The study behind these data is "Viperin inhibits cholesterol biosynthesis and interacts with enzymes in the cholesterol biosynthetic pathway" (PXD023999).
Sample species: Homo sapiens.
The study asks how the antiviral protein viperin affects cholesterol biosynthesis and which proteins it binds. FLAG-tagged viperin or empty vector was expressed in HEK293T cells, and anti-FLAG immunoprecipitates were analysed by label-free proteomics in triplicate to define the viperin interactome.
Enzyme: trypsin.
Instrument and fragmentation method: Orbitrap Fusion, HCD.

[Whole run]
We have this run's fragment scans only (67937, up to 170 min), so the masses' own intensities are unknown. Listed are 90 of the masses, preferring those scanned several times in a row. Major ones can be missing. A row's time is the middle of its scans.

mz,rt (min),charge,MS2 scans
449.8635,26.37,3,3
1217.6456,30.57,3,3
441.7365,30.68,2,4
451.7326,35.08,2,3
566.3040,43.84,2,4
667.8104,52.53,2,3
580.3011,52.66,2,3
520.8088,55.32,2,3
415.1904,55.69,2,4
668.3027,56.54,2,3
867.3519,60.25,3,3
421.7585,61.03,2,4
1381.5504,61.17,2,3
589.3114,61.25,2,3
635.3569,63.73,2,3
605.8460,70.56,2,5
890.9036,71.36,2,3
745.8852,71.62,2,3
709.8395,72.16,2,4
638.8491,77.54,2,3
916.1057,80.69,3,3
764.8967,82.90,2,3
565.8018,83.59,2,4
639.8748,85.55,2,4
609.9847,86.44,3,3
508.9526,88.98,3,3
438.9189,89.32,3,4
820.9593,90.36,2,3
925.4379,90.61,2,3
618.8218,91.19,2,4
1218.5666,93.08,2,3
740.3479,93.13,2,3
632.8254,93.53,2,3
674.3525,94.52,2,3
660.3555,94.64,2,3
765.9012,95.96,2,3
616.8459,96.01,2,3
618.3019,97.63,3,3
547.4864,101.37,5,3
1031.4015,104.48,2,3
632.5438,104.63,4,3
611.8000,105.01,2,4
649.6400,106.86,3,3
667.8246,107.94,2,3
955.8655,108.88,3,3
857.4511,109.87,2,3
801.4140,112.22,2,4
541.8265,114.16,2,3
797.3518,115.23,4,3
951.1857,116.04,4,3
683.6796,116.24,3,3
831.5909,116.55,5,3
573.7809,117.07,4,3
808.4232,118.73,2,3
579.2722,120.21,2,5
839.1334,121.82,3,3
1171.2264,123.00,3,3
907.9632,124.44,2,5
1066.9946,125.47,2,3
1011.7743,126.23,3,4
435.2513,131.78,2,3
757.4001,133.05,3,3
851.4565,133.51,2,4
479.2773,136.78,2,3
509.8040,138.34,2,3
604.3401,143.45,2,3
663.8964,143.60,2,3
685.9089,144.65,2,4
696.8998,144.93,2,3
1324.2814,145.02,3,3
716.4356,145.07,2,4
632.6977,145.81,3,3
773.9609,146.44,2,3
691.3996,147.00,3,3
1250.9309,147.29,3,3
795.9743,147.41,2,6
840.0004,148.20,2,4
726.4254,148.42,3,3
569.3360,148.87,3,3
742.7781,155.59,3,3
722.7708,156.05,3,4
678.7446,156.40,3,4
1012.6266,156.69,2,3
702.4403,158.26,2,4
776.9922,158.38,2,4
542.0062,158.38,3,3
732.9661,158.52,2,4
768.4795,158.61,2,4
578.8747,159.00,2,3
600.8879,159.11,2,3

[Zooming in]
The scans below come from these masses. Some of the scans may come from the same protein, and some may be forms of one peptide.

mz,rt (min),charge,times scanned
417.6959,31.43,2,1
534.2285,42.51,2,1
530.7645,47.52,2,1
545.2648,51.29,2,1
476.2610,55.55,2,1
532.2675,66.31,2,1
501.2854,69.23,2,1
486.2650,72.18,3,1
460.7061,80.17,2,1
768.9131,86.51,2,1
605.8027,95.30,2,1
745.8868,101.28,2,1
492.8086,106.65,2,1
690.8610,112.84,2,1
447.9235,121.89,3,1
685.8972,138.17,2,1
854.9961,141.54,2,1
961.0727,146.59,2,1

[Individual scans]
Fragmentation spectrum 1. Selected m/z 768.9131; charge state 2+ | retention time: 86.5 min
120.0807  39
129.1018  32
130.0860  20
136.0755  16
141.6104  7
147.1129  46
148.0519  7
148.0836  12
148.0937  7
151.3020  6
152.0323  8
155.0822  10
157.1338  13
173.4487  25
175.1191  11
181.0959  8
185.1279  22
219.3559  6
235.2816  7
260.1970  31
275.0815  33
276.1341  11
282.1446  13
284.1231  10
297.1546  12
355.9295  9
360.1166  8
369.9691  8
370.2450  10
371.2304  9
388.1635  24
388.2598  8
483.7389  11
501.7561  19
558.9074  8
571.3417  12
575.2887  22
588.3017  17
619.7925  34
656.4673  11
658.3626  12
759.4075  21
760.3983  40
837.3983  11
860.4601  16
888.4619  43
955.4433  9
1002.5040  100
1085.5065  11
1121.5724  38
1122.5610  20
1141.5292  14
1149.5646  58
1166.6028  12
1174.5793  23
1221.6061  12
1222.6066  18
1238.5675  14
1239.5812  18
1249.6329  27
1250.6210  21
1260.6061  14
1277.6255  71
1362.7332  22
Candidate sequences:
#1 RPFGLSTENFQIK - confident
Fragment ions: 120.0807 [F immonium], 129.1018 [y1-18], 130.0860 [y1-17], 147.1129 [y1], 260.1970 [y2], 276.1341 [internal-FQ], 370.2450 [y3-18], 371.2304 [y3-17], 388.2598 [y3], 483.7389 [y8^2], 501.7561 [b9^2], 571.3417 [b5], 575.2887 [b10^2], 658.3626 [b6], 759.4075 [b7], 760.3983 [precursor-17^2], 860.4601 [a8], 888.4619 [b8], 1002.5040 [b9], 1121.5724 [a10], 1149.5646 [b10], 1249.6329 [a11], 1260.6061 [b11-17], 1277.6255 [b11]

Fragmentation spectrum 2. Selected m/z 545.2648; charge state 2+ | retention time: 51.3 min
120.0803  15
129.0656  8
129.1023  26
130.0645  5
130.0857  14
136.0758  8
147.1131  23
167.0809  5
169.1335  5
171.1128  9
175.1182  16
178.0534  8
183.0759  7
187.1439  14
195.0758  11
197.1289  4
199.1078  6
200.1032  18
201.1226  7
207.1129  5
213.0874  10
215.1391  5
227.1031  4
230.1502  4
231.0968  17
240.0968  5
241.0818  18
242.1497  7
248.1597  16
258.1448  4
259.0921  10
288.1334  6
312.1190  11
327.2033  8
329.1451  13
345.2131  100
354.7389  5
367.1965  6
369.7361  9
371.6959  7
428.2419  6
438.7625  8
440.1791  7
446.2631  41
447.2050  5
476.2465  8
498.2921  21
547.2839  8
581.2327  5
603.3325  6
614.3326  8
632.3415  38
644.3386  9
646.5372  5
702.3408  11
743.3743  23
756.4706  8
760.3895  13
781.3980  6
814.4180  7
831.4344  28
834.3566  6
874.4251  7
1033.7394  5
Candidate sequences:
#1 EEAQWTPTK - confident
Fragment ions: 129.1023 [y1-18], 130.0857 [y1-17], 147.1131 [y1], 171.1128 [internal-TP-28], 199.1078 [internal-TP], 200.1032 [internal-AQ], 230.1502 [y2-18], 231.0968 [a2], 241.0818 [b2-18], 248.1597 [y2], 259.0921 [b2], 288.1334 [internal-WT], 312.1190 [b3-18], 327.2033 [y3-18], 329.1451 [internal-EAQ], 345.2131 [y3], 371.6959 [y6-18^2], 428.2419 [y4-18], 440.1791 [b4-18], 446.2631 [y4], 614.3326 [y5-18], 632.3415 [y5], 743.3743 [y6-17], 760.3895 [y6], 814.4180 [y7-17], 831.4344 [y7]

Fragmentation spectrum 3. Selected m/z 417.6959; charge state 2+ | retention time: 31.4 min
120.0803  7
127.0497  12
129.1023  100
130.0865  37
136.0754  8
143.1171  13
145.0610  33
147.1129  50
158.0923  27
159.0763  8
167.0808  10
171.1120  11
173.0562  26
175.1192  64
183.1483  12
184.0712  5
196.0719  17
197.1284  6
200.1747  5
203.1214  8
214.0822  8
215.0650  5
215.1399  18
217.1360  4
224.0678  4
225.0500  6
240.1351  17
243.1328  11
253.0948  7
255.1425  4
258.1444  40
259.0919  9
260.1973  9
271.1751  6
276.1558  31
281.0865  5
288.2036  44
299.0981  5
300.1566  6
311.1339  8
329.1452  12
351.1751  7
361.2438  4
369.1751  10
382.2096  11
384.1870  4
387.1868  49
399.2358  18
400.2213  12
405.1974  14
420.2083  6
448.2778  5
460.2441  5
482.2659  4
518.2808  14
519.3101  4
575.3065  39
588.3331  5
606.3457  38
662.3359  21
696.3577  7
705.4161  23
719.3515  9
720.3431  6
Candidate sequences:
#1 DGSGLEEK - confident
Fragment ions: 129.1023 [y1-18], 130.0865 [y1-17], 145.0610 [a2], 147.1129 [y1], 173.0562 [b2], 258.1444 [y2-18], 276.1558 [y2], 299.0981 [b4-18], 300.1566 [internal-GLE], 351.1751 [y7-18^2], 387.1868 [y3-18], 405.1974 [y3], 518.2808 [y4], 575.3065 [y5], 662.3359 [y6], 719.3515 [y7]

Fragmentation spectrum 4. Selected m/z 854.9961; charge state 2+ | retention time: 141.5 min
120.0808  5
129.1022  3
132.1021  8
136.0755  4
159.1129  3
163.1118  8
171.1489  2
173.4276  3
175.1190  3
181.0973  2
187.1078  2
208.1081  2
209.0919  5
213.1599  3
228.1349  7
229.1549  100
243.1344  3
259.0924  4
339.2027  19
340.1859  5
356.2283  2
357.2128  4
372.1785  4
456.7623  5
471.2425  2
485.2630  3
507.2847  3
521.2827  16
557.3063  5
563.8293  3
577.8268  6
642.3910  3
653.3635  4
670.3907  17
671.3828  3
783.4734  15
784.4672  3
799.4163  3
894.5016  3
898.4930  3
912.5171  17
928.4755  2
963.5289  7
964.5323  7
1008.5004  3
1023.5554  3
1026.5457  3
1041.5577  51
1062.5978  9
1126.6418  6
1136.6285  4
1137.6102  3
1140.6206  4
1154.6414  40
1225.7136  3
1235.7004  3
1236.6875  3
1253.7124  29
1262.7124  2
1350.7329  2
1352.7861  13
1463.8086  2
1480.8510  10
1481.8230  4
Candidate sequences:
#1 KGGISNILEELVVQPL - confident
Fragment ions: 132.1021 [y1], 213.1599 [internal-LV], 228.1349 [internal-NI], 229.1549 [y2], 243.1344 [internal-LE], 259.0924 [internal-EE], 339.2027 [b4-17], 340.1859 [y3-17], 356.2283 [b4], 357.2128 [y3], 372.1785 [internal-LEE], 456.7623 [b9^2], 471.2425 [internal-EELV], 485.2630 [internal-ILEE], 521.2827 [b10^2], 557.3063 [b6], 577.8268 [b11^2], 642.3910 [a7], 653.3635 [b7-17], 670.3907 [b7], 783.4734 [b8], 894.5016 [b9-18], 912.5171 [b9], 1023.5554 [b10-18], 1041.5577 [b10], 1126.6418 [a11], 1136.6285 [b11-18], 1137.6102 [b11-17], 1154.6414 [b11], 1225.7136 [a12], 1235.7004 [b12-18], 1236.6875 [b12-17], 1253.7124 [b12], 1352.7861 [b13], 1463.8086 [b14-17], 1480.8510 [b14]

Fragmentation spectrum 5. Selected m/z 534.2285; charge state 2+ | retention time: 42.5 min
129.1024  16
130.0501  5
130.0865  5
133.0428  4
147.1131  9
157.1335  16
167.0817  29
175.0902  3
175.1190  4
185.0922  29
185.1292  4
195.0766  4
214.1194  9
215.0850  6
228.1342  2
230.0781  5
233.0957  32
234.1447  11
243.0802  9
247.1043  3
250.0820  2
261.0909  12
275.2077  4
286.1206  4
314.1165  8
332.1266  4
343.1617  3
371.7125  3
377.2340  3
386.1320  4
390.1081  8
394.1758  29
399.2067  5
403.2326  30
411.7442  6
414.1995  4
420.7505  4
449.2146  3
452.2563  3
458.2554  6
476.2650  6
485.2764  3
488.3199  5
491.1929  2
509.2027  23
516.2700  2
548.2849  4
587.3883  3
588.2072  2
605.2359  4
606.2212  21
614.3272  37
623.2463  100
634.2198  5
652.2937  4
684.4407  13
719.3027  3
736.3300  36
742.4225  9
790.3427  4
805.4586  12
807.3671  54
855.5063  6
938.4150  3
Candidate sequences:
#1 EMAINDC[Carbamidomethyl]SK - confident
Fragment ions: 129.1024 [y1-18], 130.0865 [y1-17], 133.0428 [C(cam) immonium], 147.1131 [y1], 157.1335 [internal-AI-28], 185.1292 [internal-AI], 228.1342 [internal-IN], 230.0781 [internal-ND], 233.0957 [a2], 234.1447 [y2], 243.0802 [b2-18], 261.0909 [b2], 314.1165 [b3-18], 332.1266 [b3], 343.1617 [internal-IND], 390.1081 [internal-NDC[Carbamidomethyl]], 394.1758 [y3], 414.1995 [internal-AIND], 491.1929 [y4-18], 509.2027 [y4], 605.2359 [y5-18], 606.2212 [y5-17], 623.2463 [y5], 719.3027 [y6-17], 736.3300 [y6], 790.3427 [y7-17], 807.3671 [y7], 938.4150 [y8]

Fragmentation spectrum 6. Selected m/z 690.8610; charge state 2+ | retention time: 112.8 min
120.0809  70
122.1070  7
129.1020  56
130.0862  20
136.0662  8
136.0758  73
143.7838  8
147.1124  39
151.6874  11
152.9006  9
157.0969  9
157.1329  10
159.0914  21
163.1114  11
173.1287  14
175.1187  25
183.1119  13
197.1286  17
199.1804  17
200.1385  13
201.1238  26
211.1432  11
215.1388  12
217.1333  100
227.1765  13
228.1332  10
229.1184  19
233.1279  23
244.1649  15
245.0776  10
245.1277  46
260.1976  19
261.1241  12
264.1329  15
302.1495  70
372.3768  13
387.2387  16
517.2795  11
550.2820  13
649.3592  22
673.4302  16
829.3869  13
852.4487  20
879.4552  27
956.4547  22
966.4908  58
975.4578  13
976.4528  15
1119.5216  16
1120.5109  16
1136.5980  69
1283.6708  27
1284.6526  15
Candidate sequences:
#1 PFGLSTENFQIK - confident
Fragment ions: 120.0809 [F immonium], 129.1020 [y1-18], 130.0862 [y1-17], 147.1124 [y1], 173.1287 [internal-LS-28], 183.1119 [internal-LS-18], 201.1238 [internal-LS], 217.1333 [a2], 245.1277 [b2], 260.1976 [y2], 302.1495 [b3], 649.3592 [y5], 829.3869 [b8-17], 879.4552 [y7], 966.4908 [y8], 975.4578 [b9-18], 976.4528 [b9-17], 1136.5980 [y10], 1283.6708 [y11]

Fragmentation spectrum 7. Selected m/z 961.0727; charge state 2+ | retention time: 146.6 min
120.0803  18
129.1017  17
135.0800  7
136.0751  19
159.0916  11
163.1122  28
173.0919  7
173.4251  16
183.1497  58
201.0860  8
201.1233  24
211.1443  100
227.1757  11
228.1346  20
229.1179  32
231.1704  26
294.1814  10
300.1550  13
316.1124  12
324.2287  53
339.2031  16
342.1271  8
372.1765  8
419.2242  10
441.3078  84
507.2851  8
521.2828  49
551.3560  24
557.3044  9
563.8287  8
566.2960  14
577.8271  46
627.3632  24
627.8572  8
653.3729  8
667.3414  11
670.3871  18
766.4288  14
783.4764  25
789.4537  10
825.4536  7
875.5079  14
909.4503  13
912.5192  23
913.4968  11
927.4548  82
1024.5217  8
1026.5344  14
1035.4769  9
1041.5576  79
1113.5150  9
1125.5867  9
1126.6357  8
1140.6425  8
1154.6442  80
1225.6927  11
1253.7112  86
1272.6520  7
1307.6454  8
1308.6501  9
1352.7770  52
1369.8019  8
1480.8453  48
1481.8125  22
Against scan 4, the neutral mass is about 212.15 Da heavier. Recurring here: scan 4's b9, b10, b10^2, b11, b11^2, b12, b13 and b14. Moved by the same mass: scan 4's y2 to 441.3078 (y4 here).
Candidate sequences:
#1 KGGISNILEELVVQPLLV - confident
Fragment ions: 183.1497 [internal-PL-28], 201.1233 [internal-IS], 211.1443 [internal-PL], 227.1757 [internal-IL], 228.1346 [internal-NI], 231.1704 [y2], 324.2287 [internal-PLL], 339.2031 [b4-17], 372.1765 [internal-LEE], 441.3078 [y4], 521.2828 [b10^2], 557.3044 [b6], 577.8271 [b11^2], 627.3632 [b12^2], 653.3729 [b7-17], 670.3871 [b7], 783.4764 [b8], 789.4537 [b15^2], 912.5192 [b9], 1024.5217 [b10-17], 1041.5576 [b10], 1154.6442 [b11], 1253.7112 [b12], 1352.7770 [b13], 1480.8453 [b14]

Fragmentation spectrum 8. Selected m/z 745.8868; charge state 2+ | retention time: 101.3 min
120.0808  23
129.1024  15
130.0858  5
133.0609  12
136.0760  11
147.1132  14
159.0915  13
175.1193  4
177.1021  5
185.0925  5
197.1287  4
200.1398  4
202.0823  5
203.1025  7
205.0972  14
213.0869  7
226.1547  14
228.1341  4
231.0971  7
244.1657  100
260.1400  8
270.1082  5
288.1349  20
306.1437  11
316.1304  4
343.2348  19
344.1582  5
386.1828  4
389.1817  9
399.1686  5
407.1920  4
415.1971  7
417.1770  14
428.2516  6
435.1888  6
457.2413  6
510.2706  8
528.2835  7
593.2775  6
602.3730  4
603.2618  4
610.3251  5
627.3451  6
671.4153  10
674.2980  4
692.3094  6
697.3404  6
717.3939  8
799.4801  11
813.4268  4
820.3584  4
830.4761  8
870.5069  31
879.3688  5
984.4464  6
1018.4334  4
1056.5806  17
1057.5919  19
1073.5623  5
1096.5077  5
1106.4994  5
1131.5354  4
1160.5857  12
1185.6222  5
Candidate sequences:
#1 FGTEWAQNTIVPK - confident
Fragment ions: 120.0808 [F immonium], 129.1024 [y1-18], 130.0858 [y1-17], 147.1132 [y1], 159.0915 [W immonium], 177.1021 [a2], 197.1287 [internal-VP], 203.1025 [internal-TE-28], 205.0972 [b2], 213.0869 [internal-TE-18], 226.1547 [y2-18], 231.0971 [internal-TE], 244.1657 [y2], 288.1349 [b3-18], 306.1437 [b3], 316.1304 [internal-EW], 343.2348 [y3], 344.1582 [internal-QNT], 386.1828 [internal-WAQ], 407.1920 [a4], 415.1971 [internal-AQNT], 417.1770 [b4-18], 428.2516 [internal-NTIV], 435.1888 [b4], 457.2413 [internal-QNTI], 603.2618 [b5-18], 671.4153 [y6], 674.2980 [b6-18], 692.3094 [b6], 799.4801 [y7], 820.3584 [b7], 870.5069 [y8], 1018.4334 [b9-17], 1056.5806 [y9], 1057.5919 [y9+i], 1185.6222 [y10]

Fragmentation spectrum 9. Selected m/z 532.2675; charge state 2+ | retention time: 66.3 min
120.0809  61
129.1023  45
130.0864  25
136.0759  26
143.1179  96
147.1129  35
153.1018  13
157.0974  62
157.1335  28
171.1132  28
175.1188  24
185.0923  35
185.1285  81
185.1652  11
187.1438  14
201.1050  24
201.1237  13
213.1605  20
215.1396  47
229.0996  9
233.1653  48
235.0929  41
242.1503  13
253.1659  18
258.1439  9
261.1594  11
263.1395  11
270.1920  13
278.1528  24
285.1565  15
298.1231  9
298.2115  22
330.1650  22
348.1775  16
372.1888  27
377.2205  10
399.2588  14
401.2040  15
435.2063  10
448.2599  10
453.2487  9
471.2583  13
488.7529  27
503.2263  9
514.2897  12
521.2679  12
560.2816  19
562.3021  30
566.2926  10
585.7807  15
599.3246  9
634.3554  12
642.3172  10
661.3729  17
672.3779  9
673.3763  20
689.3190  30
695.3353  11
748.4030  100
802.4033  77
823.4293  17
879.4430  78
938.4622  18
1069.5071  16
Candidate sequences:
#1 SPMSVNAVMK - confident
Fragment ions: 129.1023 [y1-18], 130.0864 [y1-17], 147.1129 [y1], 157.0974 [a2], 185.0923 [b2], 278.1528 [y2], 285.1565 [internal-VNA], 298.1231 [b3-18], 372.1888 [internal-SVNA], 377.2205 [y3], 448.2599 [y4], 488.7529 [y9^2], 562.3021 [y5], 661.3729 [y6], 748.4030 [y7], 879.4430 [y8]

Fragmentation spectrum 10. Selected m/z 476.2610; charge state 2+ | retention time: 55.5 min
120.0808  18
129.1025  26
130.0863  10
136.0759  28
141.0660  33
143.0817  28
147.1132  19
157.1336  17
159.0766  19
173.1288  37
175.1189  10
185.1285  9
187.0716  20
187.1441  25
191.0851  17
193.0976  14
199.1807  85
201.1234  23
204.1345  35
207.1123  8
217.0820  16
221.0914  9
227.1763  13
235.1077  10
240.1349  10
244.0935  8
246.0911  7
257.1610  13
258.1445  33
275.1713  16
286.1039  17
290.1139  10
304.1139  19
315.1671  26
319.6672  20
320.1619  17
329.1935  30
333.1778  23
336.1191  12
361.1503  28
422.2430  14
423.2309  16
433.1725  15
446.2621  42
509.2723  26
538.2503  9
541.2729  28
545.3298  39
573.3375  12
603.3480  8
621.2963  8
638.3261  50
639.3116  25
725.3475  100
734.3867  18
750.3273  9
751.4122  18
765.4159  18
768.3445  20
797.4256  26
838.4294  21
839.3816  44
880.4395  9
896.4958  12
Candidate sequences:
#1 IISESFQK - confident
Fragment ions: 120.0808 [F immonium], 129.1025 [y1-18], 130.0863 [y1-17], 147.1132 [y1], 199.1807 [a2], 227.1763 [b2], 257.1610 [y2-18], 258.1445 [y2-17], 275.1713 [y2], 286.1039 [internal-SES-18], 304.1139 [internal-SES], 319.6672 [y5^2], 422.2430 [y3], 509.2723 [y4], 621.2963 [y5-17], 638.3261 [y5], 725.3475 [y6], 838.4294 [y7]

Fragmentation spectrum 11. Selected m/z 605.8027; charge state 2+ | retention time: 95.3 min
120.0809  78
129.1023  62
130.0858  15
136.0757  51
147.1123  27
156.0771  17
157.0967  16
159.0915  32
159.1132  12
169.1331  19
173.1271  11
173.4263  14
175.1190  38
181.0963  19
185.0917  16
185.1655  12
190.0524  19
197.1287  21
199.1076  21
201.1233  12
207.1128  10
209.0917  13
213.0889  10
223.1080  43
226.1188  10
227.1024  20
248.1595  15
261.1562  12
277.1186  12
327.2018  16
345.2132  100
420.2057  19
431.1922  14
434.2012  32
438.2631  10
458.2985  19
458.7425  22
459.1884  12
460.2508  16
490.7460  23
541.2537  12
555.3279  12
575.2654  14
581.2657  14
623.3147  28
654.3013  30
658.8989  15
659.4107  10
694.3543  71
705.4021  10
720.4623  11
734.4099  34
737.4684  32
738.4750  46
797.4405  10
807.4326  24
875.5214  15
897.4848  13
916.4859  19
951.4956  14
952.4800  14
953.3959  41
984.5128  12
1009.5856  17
Candidate sequences:
#1 EPSYFEIPTK - confident
Fragment ions: 120.0809 [F immonium], 129.1023 [y1-18], 130.0858 [y1-17], 136.0757 [Y immonium], 147.1123 [y1], 199.1076 [a2], 209.0917 [b2-18], 227.1024 [b2], 248.1595 [y2], 327.2018 [y3-18], 345.2132 [y3], 458.2985 [y4], 459.1884 [b4-18], 734.4099 [y6], 897.4848 [y7], 984.5128 [y8]

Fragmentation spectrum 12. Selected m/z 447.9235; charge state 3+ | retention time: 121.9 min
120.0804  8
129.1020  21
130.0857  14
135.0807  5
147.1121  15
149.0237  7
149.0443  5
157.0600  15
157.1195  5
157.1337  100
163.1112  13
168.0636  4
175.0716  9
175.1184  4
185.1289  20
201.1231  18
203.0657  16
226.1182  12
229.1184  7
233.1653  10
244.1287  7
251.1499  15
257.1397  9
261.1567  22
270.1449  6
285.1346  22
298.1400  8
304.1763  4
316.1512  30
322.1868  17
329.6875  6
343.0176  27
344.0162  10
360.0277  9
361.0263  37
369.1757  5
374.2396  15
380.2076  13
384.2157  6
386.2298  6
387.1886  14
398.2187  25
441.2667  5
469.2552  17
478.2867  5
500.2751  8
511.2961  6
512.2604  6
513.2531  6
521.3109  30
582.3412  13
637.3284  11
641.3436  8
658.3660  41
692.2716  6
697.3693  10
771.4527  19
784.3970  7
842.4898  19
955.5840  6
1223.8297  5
Candidate sequences:
#1 ALSDLALHFLNK - confident
Fragment ions: 120.0804 [F immonium], 129.1020 [y1-18], 130.0857 [y1-17], 147.1121 [y1], 157.1337 [a2], 175.0716 [internal-SD-28], 185.1289 [b2], 201.1231 [internal-LS], 203.0657 [internal-SD], 229.1184 [internal-DL], 244.1287 [y2-17], 251.1499 [internal-LH], 257.1397 [internal-HF-28], 261.1567 [y2], 285.1346 [internal-HF], 298.1400 [internal-LSD-18], 316.1512 [internal-LSD], 322.1868 [internal-ALH], 329.6875 [y5^2], 369.1757 [b4-18], 374.2396 [y3], 386.2298 [y6^2], 387.1886 [b4], 398.2187 [internal-LHF], 469.2552 [internal-ALHF], 478.2867 [y8^2], 500.2751 [b5], 512.2604 [internal-HFLN], 521.3109 [y4], 641.3436 [y5-17], 658.3660 [y5], 771.4527 [y6], 842.4898 [y7], 955.5840 [y8]

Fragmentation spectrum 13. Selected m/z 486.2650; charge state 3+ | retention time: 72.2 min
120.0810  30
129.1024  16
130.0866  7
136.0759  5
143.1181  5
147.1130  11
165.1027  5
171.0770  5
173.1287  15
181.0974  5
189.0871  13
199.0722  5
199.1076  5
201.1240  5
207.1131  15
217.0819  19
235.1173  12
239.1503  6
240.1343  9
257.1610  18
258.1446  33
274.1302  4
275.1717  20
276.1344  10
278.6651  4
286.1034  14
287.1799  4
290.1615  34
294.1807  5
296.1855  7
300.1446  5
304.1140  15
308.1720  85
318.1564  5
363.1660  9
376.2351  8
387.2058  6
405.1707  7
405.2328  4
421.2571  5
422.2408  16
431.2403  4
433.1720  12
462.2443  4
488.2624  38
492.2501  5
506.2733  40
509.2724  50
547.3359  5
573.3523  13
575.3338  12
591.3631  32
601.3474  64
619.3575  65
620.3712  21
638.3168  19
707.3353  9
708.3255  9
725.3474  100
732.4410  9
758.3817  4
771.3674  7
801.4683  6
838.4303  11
Compared with scan 10, this peptide measures about 505.27 Da heavier. Recurring here: that scan's y1, y2, y3, y4, y5, y6 and y7. Shifted by that mass: scan 10's b2 to 732.4410 (b7 here).
Candidate sequences:
#1 GIHPTIISESFQK - confident
Fragment ions: 120.0810 [F immonium], 129.1024 [y1-18], 130.0866 [y1-17], 143.1181 [a2], 147.1130 [y1], 173.1287 [internal-IS-28], 181.0974 [internal-PT-18], 189.0871 [internal-SE-28], 199.0722 [internal-SE-18], 199.1076 [internal-PT], 201.1240 [internal-IS], 217.0819 [internal-SE], 235.1173 [internal-HP], 257.1610 [y2-18], 258.1446 [y2-17], 275.1717 [y2], 276.1344 [internal-FQ], 286.1034 [internal-SES-18], 290.1615 [b3-18], 304.1140 [internal-SES], 308.1720 [b3], 363.1660 [internal-SFQ], 422.2408 [y3], 488.2624 [b5-18], 492.2501 [y4-17], 506.2733 [b5], 509.2724 [y4], 591.3631 [a6], 601.3474 [b6-18], 619.3575 [b6], 638.3168 [y5], 707.3353 [y6-18], 708.3255 [y6-17], 725.3474 [y6], 732.4410 [b7], 801.4683 [b8-18], 838.4303 [y7]

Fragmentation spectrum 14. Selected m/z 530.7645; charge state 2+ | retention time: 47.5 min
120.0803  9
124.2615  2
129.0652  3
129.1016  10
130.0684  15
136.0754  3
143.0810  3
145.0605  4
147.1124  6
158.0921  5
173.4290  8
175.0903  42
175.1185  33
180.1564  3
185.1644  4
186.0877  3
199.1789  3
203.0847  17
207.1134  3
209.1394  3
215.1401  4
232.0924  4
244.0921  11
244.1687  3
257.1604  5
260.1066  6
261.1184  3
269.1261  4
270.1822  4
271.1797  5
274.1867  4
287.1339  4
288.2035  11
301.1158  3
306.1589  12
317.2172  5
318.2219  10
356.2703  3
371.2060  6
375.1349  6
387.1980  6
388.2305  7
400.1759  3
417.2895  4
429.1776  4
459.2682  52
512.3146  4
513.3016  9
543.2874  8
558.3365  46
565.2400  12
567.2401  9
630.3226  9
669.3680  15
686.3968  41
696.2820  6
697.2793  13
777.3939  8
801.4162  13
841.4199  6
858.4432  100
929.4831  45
Candidate sequences:
#1 MAGDQVANVR - confident
Fragment ions: 129.0652 [internal-AG], 158.0921 [y1-17], 175.0903 [a2], 175.1185 [y1], 186.0877 [internal-AN], 203.0847 [b2], 244.0921 [internal-DQ], 257.1604 [y2-17], 260.1066 [b3], 274.1867 [y2], 301.1158 [internal-GDQ], 371.2060 [y3-17], 375.1349 [b4], 388.2305 [y3], 459.2682 [y4], 558.3365 [y5], 669.3680 [y6-17], 686.3968 [y6], 801.4162 [y7], 841.4199 [y8-17], 858.4432 [y8], 929.4831 [y9]

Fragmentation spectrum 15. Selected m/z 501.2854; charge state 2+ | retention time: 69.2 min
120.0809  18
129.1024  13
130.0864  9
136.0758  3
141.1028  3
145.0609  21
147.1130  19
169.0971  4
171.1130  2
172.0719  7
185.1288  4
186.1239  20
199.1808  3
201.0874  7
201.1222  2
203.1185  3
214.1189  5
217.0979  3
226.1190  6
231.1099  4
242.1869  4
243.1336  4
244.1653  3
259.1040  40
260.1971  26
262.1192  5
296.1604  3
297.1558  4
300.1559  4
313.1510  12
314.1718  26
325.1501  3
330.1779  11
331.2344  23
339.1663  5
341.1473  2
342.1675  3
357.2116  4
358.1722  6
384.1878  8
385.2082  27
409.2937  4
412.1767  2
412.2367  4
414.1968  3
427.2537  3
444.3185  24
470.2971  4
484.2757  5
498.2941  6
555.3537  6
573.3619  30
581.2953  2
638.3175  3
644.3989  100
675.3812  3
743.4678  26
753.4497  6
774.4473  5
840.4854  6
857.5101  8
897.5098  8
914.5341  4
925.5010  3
Candidate sequences:
#1 SGNVAELALK - confident
Fragment ions: 129.1024 [y1-18], 130.0864 [y1-17], 145.0609 [b2], 147.1130 [y1], 171.1130 [internal-VA], 172.0719 [internal-GN], 185.1288 [internal-LA], 186.1239 [internal-NV-28], 201.0874 [internal-AE], 214.1189 [internal-NV], 231.1099 [a3], 242.1869 [y2-18], 243.1336 [internal-EL], 259.1040 [b3], 260.1971 [y2], 296.1604 [internal-AEL-18], 300.1559 [internal-VAE], 314.1718 [internal-AEL], 330.1779 [a4], 331.2344 [y3], 341.1473 [b4-17], 358.1722 [b4], 385.2082 [internal-AELA], 414.1968 [internal-NVAE], 427.2537 [internal-ELAL], 444.3185 [y4], 555.3537 [y5-18], 573.3619 [y5], 644.3989 [y6], 743.4678 [y7], 840.4854 [y8-17], 857.5101 [y8], 897.5098 [y9-17], 914.5341 [y9]

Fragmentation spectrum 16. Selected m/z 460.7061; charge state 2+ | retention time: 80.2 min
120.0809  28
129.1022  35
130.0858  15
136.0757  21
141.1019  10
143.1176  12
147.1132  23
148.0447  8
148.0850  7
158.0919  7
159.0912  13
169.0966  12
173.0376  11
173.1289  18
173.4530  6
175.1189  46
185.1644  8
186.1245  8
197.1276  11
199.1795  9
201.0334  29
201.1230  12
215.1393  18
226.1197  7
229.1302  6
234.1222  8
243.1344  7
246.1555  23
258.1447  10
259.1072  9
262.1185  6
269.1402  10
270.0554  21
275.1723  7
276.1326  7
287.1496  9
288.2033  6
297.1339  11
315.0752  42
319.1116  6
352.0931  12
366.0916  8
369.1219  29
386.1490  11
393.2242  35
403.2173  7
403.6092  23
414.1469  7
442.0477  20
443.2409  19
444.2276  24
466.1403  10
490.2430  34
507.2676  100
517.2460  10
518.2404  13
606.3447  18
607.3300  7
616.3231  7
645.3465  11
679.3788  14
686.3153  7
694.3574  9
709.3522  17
Candidate sequences:
#1 C[Pyro-carbamidomethyl]GNVNFAR - likely
Fragment ions: 120.0809 [F immonium], 158.0919 [y1-17], 173.0376 [a2], 175.1189 [y1], 201.0334 [b2], 229.1302 [y2-17], 246.1555 [y2], 315.0752 [b3], 386.1490 [a4], 393.2242 [y3], 414.1469 [b4], 490.2430 [y4-17], 507.2676 [y4], 606.3447 [y5]

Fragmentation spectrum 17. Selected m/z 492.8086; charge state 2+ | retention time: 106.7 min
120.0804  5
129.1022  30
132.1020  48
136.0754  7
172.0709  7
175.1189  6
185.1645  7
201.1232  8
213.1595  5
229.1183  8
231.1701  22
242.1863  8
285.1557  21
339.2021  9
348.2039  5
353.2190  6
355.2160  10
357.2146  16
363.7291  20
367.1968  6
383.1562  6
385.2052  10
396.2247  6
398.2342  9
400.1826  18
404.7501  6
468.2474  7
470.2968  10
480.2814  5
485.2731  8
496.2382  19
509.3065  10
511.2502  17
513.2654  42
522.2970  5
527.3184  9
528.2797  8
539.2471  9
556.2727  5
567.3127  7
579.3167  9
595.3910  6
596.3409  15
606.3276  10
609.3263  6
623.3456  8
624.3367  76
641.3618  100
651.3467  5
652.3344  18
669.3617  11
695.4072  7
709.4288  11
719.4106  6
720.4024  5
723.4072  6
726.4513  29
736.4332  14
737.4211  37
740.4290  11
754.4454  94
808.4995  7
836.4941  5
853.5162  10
Candidate sequences:
#1 LKDLGNLVL - confident
Fragment ions: 132.1020 [y1], 172.0709 [internal-GN], 201.1232 [internal-DL-28], 213.1595 [y2-18], 229.1183 [internal-DL], 231.1701 [y2], 242.1863 [b2], 285.1557 [internal-LGN], 339.2021 [b3-18], 357.2146 [b3], 400.1826 [internal-DLGN], 470.2968 [b4], 509.3065 [b5-18], 527.3184 [b5], 623.3456 [b6-18], 624.3367 [b6-17], 641.3618 [b6], 726.4513 [a7], 736.4332 [b7-18], 737.4211 [b7-17], 754.4454 [b7], 836.4941 [b8-17], 853.5162 [b8]

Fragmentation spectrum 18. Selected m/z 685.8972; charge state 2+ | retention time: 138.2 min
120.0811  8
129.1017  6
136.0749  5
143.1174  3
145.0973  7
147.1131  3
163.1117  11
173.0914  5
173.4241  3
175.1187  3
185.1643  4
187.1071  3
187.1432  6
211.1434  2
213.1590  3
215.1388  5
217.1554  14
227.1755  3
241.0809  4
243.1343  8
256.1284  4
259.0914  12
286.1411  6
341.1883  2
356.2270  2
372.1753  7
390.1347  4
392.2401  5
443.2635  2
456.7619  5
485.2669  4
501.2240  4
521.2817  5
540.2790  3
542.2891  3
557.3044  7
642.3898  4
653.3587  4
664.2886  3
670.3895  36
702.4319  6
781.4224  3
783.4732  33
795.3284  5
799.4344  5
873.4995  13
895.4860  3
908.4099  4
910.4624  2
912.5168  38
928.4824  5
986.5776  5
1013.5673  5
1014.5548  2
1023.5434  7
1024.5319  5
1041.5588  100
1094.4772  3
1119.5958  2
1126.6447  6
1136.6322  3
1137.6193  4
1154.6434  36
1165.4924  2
Compared with scan 4, this peptide measures about 338.20 Da lighter. The peaks in common include that scan's b6, b7, b8, b9, b9^2, b10, b10^2 and b11.
Candidate sequences:
#1 KGGISNILEELVV - confident
Fragment ions: 185.1643 [internal-LV-28], 213.1590 [internal-LV], 215.1388 [internal-LE-28], 217.1554 [y2], 227.1755 [internal-IL], 241.0809 [internal-EE-18], 243.1343 [internal-LE], 259.0914 [internal-EE], 356.2270 [b4], 372.1753 [internal-LEE], 392.2401 [b8^2], 443.2635 [b5], 456.7619 [b9^2], 521.2817 [b10^2], 540.2790 [b6-17], 557.3044 [b6], 642.3898 [a7], 653.3587 [b7-17], 670.3895 [b7], 783.4732 [b8], 895.4860 [b9-17], 912.5168 [b9], 1013.5673 [a10], 1023.5434 [b10-18], 1024.5319 [b10-17], 1041.5588 [b10], 1126.6447 [a11], 1136.6322 [b11-18], 1137.6193 [b11-17], 1154.6434 [b11]

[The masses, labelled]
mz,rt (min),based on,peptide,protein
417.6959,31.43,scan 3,DGSGLEEK,NASP
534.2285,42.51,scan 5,EMAINDC[Carbamidomethyl]SK,TTC1
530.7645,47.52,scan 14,MAGDQVANVR,PPP2R1B
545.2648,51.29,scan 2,EEAQWTPTK,CEP170
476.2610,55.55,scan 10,IISESFQK,CCT4
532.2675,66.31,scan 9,SPMSVNAVMK,CCT4
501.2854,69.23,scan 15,SGNVAELALK,NASP
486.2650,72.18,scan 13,GIHPTIISESFQK,CCT4
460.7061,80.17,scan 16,C[Pyro-carbamidomethyl]GNVNFAR (uncertain),"ZRANB2, if the peptide is right"
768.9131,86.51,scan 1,RPFGLSTENFQIK,TTC1
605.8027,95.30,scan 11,EPSYFEIPTK,CEP170 (or a close relative)
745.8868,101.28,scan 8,FGTEWAQNTIVPK,PPP2R1B
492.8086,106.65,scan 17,LKDLGNLVL,TTC1
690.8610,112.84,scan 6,PFGLSTENFQIK,TTC1
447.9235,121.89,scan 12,ALSDLALHFLNK,CCT4
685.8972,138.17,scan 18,KGGISNILEELVV,CCT4
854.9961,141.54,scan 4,KGGISNILEELVVQPL,CCT4
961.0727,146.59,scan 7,KGGISNILEELVVQPLLV,CCT4

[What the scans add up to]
- Scans 1, 5, 6 and 17: 4 peptides of Tetratricopeptide repeat protein 1 (TTC1, Q99614). These scans cover residues 172-180 and 251-272 of its 292 residues.
- Scans 2 and 11: 2 peptides of Centrosomal protein of 170 kDa (CEP170, Q5SW79). These scans cover residues 237-246 and 755-763 of its 1584 residues. 1 of the peptides could also come from a close relative.
- Scans 3 and 15: 2 peptides of Nuclear autoantigenic sperm protein (NASP, P49321). These scans cover residues 406-413 and 662-671 of its 788 residues.
- Scans 4, 7, 9, 10, 12, 13 and 18: 7 peptides of T-complex protein 1 subunit delta (CCT4, P50991). These scans cover residues 127-139, 184-193, 308-319 and 497-514 of its 539 residues.
- Scans 8 and 14: 2 peptides of Serine/threonine-protein phosphatase 2A 65 kDa regulatory subunit A beta isoform (PPP2R1B, P30154). These scans cover residues 485-497 and 540-549 of its 601 residues.